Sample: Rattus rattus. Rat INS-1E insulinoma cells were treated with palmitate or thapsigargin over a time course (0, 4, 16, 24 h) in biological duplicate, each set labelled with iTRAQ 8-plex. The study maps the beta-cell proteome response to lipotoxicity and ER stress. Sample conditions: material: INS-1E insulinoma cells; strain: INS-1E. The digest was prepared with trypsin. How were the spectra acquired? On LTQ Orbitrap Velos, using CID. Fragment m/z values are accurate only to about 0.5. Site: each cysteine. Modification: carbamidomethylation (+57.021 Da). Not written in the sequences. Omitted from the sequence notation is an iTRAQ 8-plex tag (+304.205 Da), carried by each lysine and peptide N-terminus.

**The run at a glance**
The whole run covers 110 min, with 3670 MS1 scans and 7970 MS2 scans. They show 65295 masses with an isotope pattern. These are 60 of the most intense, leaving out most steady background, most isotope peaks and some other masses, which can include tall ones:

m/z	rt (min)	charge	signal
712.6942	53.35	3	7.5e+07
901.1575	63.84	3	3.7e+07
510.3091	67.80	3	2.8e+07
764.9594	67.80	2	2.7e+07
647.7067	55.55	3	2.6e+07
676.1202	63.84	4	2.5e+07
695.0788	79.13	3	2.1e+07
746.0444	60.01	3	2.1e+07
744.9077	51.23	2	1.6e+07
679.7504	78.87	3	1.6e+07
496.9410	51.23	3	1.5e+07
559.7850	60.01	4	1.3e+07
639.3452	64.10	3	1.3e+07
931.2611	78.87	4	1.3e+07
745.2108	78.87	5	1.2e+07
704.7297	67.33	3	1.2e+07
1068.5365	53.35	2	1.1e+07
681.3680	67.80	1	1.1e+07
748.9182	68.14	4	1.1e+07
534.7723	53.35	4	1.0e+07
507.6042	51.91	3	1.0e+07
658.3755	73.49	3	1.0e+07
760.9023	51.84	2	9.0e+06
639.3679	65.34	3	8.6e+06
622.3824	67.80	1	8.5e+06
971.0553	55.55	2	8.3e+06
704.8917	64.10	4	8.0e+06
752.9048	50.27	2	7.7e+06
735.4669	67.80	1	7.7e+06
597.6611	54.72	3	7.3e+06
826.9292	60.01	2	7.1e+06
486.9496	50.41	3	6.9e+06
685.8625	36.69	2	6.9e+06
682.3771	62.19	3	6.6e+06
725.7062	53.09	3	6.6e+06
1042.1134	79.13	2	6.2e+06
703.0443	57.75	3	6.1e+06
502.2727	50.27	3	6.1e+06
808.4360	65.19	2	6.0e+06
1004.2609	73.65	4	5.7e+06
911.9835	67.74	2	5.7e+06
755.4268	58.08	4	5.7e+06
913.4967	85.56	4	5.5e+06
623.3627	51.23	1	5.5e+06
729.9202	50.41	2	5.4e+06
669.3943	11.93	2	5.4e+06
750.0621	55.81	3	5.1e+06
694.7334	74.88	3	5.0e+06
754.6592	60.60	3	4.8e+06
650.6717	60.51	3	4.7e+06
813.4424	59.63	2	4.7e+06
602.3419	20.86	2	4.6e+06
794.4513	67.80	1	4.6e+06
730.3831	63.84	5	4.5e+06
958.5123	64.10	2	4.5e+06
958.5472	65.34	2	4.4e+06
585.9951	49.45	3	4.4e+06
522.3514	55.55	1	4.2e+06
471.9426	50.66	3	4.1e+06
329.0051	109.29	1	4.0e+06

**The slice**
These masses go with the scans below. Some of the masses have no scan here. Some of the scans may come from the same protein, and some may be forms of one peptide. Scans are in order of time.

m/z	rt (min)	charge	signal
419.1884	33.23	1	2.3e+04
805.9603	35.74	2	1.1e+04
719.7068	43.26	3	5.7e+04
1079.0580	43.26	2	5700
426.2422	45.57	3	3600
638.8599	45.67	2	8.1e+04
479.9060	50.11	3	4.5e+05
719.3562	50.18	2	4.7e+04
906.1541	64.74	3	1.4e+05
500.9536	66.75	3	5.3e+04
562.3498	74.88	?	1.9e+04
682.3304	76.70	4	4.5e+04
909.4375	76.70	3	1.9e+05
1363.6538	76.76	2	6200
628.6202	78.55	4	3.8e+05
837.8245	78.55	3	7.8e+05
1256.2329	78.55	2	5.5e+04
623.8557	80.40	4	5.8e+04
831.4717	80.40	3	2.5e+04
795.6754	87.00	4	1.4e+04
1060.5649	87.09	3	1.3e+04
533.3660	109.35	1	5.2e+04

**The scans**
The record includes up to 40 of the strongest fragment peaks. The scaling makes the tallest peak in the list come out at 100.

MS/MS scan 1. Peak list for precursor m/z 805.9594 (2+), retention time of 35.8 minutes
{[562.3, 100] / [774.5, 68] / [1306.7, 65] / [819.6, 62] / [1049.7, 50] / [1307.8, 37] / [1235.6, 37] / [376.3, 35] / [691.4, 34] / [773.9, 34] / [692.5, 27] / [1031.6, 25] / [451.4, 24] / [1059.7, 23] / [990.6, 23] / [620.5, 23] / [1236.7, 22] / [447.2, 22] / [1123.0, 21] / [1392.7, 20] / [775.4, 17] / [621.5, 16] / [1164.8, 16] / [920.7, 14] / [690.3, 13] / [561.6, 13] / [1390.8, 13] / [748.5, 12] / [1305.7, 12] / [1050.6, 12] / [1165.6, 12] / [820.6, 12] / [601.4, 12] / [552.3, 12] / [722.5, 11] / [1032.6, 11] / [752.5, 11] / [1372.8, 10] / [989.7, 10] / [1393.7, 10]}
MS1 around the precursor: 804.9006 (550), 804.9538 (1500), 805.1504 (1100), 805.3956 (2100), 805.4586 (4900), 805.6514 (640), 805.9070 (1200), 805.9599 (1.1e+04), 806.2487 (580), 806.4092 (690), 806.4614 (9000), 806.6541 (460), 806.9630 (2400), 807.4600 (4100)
Annotation: b1 376.3; y1 451.4; y2 552.3; b3 562.3; b4 691.4; y4 722.5; b5-H2O 774.5; b5-H2O isotope 775.4; y5 819.6; y5 isotope 820.6; y6 920.7; a8 or y7-H2O 1031.6; y7 1049.7; y7 isotope 1050.6; b8 1059.7; y8 1164.8; y8 isotope 1165.6; y9 1235.6; y9 isotope 1236.7
Best candidate: AADETPGLTK
ID confidence: very high, 99%
Alternatives: -
Protein: DNA ligase (Lig3, A6HHE1, Rattus norvegicus)

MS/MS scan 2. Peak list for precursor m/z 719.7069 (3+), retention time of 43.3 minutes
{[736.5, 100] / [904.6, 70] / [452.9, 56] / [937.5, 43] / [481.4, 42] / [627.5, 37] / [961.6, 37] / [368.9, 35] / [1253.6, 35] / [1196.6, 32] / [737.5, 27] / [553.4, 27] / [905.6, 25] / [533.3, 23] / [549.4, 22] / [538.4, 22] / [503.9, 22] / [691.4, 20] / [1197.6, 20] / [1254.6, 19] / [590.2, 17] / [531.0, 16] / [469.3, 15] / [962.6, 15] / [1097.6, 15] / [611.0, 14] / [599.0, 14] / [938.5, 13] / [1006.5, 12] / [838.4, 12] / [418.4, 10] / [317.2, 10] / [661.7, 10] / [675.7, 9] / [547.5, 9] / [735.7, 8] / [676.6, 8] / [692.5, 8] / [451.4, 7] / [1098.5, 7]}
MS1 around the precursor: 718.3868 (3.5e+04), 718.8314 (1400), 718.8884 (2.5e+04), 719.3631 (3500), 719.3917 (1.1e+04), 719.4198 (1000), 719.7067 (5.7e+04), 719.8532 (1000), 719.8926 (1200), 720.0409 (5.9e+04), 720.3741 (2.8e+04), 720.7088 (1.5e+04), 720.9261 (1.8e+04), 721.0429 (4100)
Annotation: y4^2+ 368.9; y1 451.4; y6^2+ 452.9; b6^2+ 469.3; y7^2+ 481.4; y8^2+ 531.0; y2 538.4; b7^2+ 549.4; b8^2+ 599.0; y9^2+ 611.0; b9^2+ 627.5; b10^2+ 675.7; y4 736.5; y4 isotope 737.5; b5 838.4; y6 904.6; y6 isotope 905.6; b6 937.5; b6 isotope 938.5; y7 961.6; y7 isotope 962.6; b7 1097.6; b7 isotope 1098.5; b8 1196.6; b8 isotope 1197.6; b9 1253.6; b9 isotope 1254.6
Best candidate: M[+15.9949]ADEAVCVGPAPTSK
ID confidence: very high, 99%
Alternatives: -
Protein: Propionyl-CoA carboxylase alpha chain, mitochondrial (Pcca, P14882, Rattus norvegicus)

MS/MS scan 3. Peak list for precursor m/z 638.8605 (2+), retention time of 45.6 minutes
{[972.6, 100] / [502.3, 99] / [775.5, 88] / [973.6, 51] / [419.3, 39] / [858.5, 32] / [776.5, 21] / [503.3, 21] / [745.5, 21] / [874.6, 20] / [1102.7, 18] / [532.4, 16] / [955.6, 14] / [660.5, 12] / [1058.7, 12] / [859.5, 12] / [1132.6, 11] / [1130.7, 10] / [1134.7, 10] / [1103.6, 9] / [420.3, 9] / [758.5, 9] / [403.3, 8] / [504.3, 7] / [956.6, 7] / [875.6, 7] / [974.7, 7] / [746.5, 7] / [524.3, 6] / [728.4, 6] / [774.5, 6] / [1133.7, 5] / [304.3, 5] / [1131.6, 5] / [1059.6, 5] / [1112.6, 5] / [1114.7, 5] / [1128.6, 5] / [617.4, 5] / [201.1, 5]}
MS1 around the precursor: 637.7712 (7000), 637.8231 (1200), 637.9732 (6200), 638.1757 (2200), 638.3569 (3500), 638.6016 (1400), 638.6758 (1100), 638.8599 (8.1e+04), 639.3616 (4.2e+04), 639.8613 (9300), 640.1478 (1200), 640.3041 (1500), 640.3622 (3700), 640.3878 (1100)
Annotation: y2 304.3; y3 403.3; b1 419.3; b1 isotope 420.3; y4 502.3; y4 isotope 503.3; b2 532.4; y5 617.4; b3 660.5; y6-NH3 728.4; y6 745.5; y6 isotope 746.5; b4-NH3 758.5; b4 775.5; b4 isotope 776.5; y7 858.5; y7 isotope 859.5; b5 874.6; b5 isotope 875.6; b6-H2O 955.6; b7 1102.7; b7 isotope 1103.6
Best candidate: NLQDVVER
ID confidence: very high, 99%
Alternatives: -
Protein: DNA ligase (Lig3, A6HHE1, Rattus norvegicus)

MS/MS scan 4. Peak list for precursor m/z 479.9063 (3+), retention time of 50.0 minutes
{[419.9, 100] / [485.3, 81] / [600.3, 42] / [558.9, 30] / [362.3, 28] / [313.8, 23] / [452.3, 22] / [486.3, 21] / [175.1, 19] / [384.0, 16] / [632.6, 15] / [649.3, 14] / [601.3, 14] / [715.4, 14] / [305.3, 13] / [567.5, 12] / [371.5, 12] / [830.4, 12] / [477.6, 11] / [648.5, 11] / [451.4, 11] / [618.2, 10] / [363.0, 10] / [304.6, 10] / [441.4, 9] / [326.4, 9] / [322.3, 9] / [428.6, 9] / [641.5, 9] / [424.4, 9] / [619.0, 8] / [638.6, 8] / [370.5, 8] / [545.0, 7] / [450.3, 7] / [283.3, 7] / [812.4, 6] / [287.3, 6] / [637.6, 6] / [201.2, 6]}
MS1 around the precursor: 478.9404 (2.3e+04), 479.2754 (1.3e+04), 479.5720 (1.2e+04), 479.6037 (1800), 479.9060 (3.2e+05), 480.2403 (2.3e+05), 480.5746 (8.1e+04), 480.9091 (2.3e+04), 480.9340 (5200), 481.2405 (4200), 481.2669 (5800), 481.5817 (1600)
Annotation: y1 175.1; y2 322.3; b3^2+ 362.3; b4^2+ 419.9; a1 424.4; b1 452.3; b5^2+ 477.6; y3 485.3; y3 isotope 486.3; b6^2+ 558.9; y4 600.3; y4 isotope 601.3; b7^2+ 632.6; y5 715.4; y6-H2O 812.4; y6 830.4
Best candidate: FRDDDYFR
ID confidence: very high, 99%
Alternatives: -
Protein: Testican-1 (Spock1, A0A8I6A6U2, Rattus norvegicus)

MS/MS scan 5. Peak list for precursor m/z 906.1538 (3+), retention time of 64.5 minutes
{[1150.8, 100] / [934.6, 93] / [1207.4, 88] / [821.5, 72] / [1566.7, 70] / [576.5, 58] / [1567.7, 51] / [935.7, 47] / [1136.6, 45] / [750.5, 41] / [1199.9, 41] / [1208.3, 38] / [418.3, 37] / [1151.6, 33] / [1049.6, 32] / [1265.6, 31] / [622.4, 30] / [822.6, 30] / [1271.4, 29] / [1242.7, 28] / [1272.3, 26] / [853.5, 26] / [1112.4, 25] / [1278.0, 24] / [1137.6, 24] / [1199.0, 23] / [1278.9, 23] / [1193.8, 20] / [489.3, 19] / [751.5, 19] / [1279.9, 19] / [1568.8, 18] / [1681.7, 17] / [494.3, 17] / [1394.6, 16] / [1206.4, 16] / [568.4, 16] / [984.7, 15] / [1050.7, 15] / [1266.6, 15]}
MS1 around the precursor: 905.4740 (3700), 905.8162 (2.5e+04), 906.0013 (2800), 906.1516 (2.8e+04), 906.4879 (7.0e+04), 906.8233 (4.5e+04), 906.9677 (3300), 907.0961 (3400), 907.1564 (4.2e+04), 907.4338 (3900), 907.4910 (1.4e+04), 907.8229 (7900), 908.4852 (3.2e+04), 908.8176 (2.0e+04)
Annotation: -
Best candidate: no reliable match

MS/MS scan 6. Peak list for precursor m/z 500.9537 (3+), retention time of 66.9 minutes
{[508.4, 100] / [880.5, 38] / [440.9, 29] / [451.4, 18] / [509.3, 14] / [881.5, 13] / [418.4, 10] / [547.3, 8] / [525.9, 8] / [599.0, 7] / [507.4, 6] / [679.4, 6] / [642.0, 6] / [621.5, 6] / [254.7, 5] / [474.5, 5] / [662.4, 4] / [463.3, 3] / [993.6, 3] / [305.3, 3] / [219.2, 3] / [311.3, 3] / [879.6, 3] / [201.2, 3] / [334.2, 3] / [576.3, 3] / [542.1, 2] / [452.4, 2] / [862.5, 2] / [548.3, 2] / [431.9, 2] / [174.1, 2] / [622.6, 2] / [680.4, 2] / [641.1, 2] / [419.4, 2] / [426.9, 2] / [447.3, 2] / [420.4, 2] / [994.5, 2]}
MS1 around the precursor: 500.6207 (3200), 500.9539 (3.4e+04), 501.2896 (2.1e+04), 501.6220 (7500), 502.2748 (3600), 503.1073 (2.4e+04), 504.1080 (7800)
Annotation: y2^2+ 254.7; y3^2+ 311.3; b1 418.4; b1 isotope 419.4; b4^2+ 440.9; y1 451.4; y1 isotope 452.4; y2 508.4; y2 isotope 509.3; b6^2+ 525.9; b2 547.3; b2 isotope 548.3; y3 621.5; y3 isotope 622.6; b3 662.4; b4-H2O 862.5; b4 880.5; b4 isotope 881.5; b5 993.6; b5 isotope 994.5
Best candidate: LEDW[+31.9898]LGK
ID confidence: high, 90%
Alternatives: -
Protein: Methionine--tRNA ligase, cytoplasmic (Mars1, D3Z941, Rattus norvegicus)

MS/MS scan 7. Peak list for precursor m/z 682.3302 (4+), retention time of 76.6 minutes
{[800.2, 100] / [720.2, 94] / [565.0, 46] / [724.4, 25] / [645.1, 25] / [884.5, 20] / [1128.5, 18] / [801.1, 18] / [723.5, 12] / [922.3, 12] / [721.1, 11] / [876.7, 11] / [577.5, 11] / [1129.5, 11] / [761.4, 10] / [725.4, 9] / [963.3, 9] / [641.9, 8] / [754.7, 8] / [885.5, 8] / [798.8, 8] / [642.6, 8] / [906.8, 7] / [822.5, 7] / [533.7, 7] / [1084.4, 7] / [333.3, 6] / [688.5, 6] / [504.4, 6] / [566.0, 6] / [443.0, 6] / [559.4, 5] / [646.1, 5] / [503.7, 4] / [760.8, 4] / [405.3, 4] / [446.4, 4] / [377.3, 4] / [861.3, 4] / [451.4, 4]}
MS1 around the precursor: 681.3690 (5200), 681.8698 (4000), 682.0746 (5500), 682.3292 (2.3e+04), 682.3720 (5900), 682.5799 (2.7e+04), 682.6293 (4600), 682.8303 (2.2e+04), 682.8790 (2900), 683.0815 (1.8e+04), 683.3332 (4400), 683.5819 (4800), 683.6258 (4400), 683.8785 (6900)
Annotation: y7^2+ 443.0; y4 504.4; y9^2+ 565.0; b7^2+ 577.5; b8^2+ 641.9; y10^2+ 645.1; b10^2+ 720.2; y6 724.4; y6 isotope 725.4; b11^2+ 800.2; y7 884.5; y7 isotope 885.5; b13^2+ 922.3; y9 1128.5; y9 isotope 1129.5
Best candidate: FLADRFVEGVCPFCGYEEAR
ID confidence: high, 90%
Alternatives: -
Protein: Methionine--tRNA ligase, cytoplasmic (Mars1, D3Z941, Rattus norvegicus)

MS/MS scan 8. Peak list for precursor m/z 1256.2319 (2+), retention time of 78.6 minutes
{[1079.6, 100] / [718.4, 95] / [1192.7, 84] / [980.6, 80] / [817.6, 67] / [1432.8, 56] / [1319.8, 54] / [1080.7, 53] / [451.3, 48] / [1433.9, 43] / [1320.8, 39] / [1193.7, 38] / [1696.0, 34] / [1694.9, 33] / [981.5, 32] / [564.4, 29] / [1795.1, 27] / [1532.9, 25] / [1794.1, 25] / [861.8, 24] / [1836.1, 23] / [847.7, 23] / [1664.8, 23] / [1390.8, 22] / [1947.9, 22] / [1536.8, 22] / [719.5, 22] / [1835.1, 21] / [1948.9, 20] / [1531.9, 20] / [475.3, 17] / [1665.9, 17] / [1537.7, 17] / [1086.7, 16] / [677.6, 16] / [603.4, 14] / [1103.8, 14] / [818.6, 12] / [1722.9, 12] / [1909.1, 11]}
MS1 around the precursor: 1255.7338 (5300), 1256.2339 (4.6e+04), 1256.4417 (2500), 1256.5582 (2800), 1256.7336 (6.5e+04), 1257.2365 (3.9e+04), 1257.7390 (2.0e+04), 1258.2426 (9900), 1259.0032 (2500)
Annotation: y1 451.3; b2 475.3; y2 564.4; b3 603.4; y3 677.6; b4 718.4; b4 isotope 719.5; b5 817.6; b5 isotope 818.6; y5 847.7; b6 980.6; b6 isotope 981.5; b7 1079.6; b7 isotope 1080.7; y7-NH3 1086.7; y7 1103.8; b8 1192.7; b8 isotope 1193.7; y9 1319.8; y9 isotope 1320.8; b10-H2O 1390.8; y10 1432.8; y10 isotope 1433.9; y11 1531.9; b11 1536.8; b11 isotope 1537.7; b12 1664.8; b12 isotope 1665.9; y12 1694.9; y12 isotope 1696.0; y13 1794.1; y13 isotope 1795.1; b14 1835.1; b14 isotope 1836.1; y14 1909.1; b15 1947.9; b15 isotope 1948.9
Best candidate: GIQDVYVLSEQQGLLLK
ID confidence: very high, 99%
Alternatives: -
Protein: Major vault protein (Mvp, Q62667, Rattus norvegicus)

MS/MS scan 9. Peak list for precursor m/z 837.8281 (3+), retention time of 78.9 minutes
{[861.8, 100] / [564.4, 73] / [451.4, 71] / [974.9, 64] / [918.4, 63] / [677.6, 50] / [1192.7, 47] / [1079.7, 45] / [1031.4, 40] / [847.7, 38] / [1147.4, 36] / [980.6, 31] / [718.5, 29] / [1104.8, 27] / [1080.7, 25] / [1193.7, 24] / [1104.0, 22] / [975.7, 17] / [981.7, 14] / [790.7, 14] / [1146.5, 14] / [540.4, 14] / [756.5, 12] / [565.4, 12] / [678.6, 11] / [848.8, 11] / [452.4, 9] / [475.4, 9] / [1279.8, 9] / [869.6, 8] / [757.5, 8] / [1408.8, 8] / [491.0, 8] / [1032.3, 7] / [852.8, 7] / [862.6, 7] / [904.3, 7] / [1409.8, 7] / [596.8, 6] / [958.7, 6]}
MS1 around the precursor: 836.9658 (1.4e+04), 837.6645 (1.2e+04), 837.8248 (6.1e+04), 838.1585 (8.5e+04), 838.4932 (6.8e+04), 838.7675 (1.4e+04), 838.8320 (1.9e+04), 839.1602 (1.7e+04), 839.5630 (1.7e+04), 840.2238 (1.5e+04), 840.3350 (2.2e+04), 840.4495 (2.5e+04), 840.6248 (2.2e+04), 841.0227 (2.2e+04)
Same neutral mass as scan 8, at another charge and at about the same time. Shared peaks include that scan's b4, b6, b7, b8, y1, y2, y3 and y5.
Annotation: y1 451.4; y1 isotope 452.4; b2 475.4; b6^2+ 491.0; b7^2+ 540.4; y2 564.4; y2 isotope 565.4; b8^2+ 596.8; y3 677.6; y3 isotope 678.6; b4 718.5; y4 790.7; y5 847.7; y5 isotope 848.8; b13-H2O^2+ 852.8; b13^2+ 861.8; b14^2+ 918.4; y6-NH3 958.7; b15^2+ 974.9; y6 975.7; b6 980.6; b6 isotope 981.7; b16^2+ 1031.4; b7 1079.7; b7 isotope 1080.7; b8 1192.7; b8 isotope 1193.7; b9 1279.8; b10 1408.8; b10 isotope 1409.8
Best candidate: GIQDVYVLSEQQGLLLK
ID confidence: very high, 99%
Alternatives: -
Protein: Major vault protein (Mvp, Q62667, Rattus norvegicus)

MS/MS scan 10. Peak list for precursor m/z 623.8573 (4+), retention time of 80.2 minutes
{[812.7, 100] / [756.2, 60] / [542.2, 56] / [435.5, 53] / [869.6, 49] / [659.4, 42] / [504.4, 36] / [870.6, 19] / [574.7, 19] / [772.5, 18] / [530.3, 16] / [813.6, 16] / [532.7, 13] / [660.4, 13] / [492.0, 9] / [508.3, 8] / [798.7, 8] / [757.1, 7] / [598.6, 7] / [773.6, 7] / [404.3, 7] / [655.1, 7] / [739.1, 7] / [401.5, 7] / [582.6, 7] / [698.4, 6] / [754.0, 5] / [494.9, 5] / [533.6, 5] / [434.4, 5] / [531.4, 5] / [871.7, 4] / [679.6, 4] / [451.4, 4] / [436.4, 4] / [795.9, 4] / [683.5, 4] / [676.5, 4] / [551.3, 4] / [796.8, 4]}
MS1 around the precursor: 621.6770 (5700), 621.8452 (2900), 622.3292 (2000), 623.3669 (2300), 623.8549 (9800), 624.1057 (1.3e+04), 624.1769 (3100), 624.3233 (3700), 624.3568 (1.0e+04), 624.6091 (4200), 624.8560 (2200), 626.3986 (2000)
Annotation: y3 401.5; b1 434.4; y7^2+ 435.5; y8^2+ 492.0; b10^3+ 504.4; y4 530.3; y4 isotope 531.4; b11^3+ 542.2; b12^3+ 574.7; y5 659.4; y5 isotope 660.4; b3 676.5; b10^2+ 756.2; y6 772.5; y6 isotope 773.6; b11^2+ 812.7; y7 869.6; y7 isotope 870.6
Best candidate: EIELLRHEGELPLEELLR
ID confidence: very high, 99%
Alternatives: -
Protein: Snf2-related CREBBP activator protein (Srcap, A0A8I5ZYJ1, Rattus norvegicus)

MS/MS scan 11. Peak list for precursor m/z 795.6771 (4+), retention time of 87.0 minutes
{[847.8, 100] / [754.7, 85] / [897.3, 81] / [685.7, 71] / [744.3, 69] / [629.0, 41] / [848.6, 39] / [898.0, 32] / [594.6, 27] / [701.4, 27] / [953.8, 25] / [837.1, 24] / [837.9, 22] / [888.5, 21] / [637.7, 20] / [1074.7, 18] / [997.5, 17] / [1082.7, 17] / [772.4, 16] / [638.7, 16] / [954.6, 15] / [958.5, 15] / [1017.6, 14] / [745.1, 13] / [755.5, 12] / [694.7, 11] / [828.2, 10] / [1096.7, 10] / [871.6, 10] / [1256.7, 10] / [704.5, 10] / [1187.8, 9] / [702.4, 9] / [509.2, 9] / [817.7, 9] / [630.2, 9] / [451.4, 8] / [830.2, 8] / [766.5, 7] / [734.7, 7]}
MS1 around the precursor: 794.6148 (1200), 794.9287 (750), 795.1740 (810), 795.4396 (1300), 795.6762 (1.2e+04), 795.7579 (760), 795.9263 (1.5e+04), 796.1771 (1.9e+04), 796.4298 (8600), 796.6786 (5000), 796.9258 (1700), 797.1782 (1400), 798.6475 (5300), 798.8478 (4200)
Annotation: y6 701.4; y6 isotope 702.4; b4 704.5; y14^2+ 754.7; y7-NH3 755.5; y7 772.4; b14-H2O^2+ 828.2; b14^2+ 837.1; y16^2+ 847.8; b6-NH3 or y8 871.6; b6 888.5; y17^2+ 897.3; y18^2+ 953.8; y9 958.5; y19^2+ 997.5; b7 1017.6; b8 1074.7; b9 1187.8; b10-H2O 1256.7
Best candidate: TANLLAEGLSLVVSPDSIHSVAPENEGR
ID confidence: very high, 99%
Alternatives: -
Protein: Transmembrane protein 43 (Tmem43, Q5XIP9, Rattus norvegicus)

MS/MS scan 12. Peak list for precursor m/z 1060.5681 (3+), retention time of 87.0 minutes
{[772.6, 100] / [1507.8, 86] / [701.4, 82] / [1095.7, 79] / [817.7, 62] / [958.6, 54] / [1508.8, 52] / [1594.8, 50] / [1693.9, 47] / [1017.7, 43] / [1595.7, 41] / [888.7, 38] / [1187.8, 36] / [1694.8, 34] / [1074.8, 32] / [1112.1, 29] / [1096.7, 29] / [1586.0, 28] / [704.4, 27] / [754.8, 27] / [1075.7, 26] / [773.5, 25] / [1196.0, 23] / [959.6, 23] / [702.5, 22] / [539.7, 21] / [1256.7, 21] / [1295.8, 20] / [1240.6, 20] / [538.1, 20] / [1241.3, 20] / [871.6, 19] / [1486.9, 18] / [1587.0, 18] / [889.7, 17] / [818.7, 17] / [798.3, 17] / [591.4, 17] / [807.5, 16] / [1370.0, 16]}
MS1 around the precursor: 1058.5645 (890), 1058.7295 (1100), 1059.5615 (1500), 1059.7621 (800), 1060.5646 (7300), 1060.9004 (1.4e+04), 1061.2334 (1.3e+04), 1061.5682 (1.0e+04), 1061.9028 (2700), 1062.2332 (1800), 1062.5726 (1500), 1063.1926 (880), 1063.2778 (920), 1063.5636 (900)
Same neutral mass as scan 11, in a different charge state and at about the same time. Recurring here: that scan's b6, b7, b8, b9, y6, y7, y9 and y14^2+.
Annotation: b8^2+ 538.1; b3 591.4; y6 701.4; y6 isotope 702.5; b4 704.4; y14^2+ 754.8; y7 772.6; y7 isotope 773.5; y15^2+ 798.3; b5 817.7; b5 isotope 818.7; y8 871.6; b6 888.7; b6 isotope 889.7; y9 958.6; y9 isotope 959.6; b7 1017.7; b8 1074.8; b8 isotope 1075.7; y10 1095.7; y10 isotope 1096.7; b19^2+ 1112.1; b9 1187.8; b21-H2O^2+ 1196.0; b22^2+ 1240.6; y12 1295.8; b12 1486.9; y14 1507.8; y14 isotope 1508.8; b13 1586.0; b13 isotope 1587.0; y15 1594.8; y15 isotope 1595.7; y16 1693.9; y16 isotope 1694.8
Best candidate: TANLLAEGLSLVVSPDSIHSVAPENEGR
ID confidence: very high, 99%
Alternatives: -
Protein: Transmembrane protein 43 (Tmem43, Q5XIP9, Rattus norvegicus)

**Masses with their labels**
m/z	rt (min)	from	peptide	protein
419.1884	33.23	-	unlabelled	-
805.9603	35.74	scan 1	AADETPGLTK	Lig3
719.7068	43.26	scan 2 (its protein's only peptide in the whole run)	M[+15.9949]ADEAVCVGPAPTSK	Pcca (rests on one peptide)
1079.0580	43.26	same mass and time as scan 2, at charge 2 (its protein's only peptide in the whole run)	M[+15.9949]ADEAVCVGPAPTSK	Pcca (rests on one peptide)
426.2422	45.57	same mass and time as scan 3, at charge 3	NLQDVVER	Lig3
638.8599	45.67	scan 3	NLQDVVER	Lig3
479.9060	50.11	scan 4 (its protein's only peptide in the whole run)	FRDDDYFR	Spock1 (rests on one peptide)
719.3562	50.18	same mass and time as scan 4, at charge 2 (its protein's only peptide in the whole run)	FRDDDYFR	Spock1 (rests on one peptide)
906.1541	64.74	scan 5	unlabelled	-
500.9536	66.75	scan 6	LEDW[+31.9898]LGK	Mars1
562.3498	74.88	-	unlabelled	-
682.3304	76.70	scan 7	FLADRFVEGVCPFCGYEEAR	Mars1
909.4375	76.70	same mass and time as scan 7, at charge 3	FLADRFVEGVCPFCGYEEAR	Mars1
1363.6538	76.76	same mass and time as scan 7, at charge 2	FLADRFVEGVCPFCGYEEAR	Mars1
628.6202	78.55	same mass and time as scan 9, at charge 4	GIQDVYVLSEQQGLLLK	Mvp
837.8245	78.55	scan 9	GIQDVYVLSEQQGLLLK	Mvp
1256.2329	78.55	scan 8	GIQDVYVLSEQQGLLLK	Mvp
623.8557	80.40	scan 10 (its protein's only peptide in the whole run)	EIELLRHEGELPLEELLR	Srcap (rests on one peptide)
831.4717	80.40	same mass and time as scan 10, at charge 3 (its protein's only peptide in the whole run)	EIELLRHEGELPLEELLR	Srcap (rests on one peptide)
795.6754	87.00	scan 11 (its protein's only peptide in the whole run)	TANLLAEGLSLVVSPDSIHSVAPENEGR	Tmem43 (rests on one peptide)
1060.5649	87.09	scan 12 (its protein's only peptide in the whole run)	TANLLAEGLSLVVSPDSIHSVAPENEGR	Tmem43 (rests on one peptide)
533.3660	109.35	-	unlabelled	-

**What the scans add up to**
- Scans 1 and 3: 2 peptides of DNA ligase (Lig3, A6HHE1, Rattus norvegicus). These scans cover residues 448-455 and 929-938 of its 1015 residues.
- Scans 6 and 7: 2 peptides of Methionine--tRNA ligase, cytoplasmic (Mars1, D3Z941, Rattus norvegicus). These scans cover residues 397-416 and 463-469 of its 979 residues.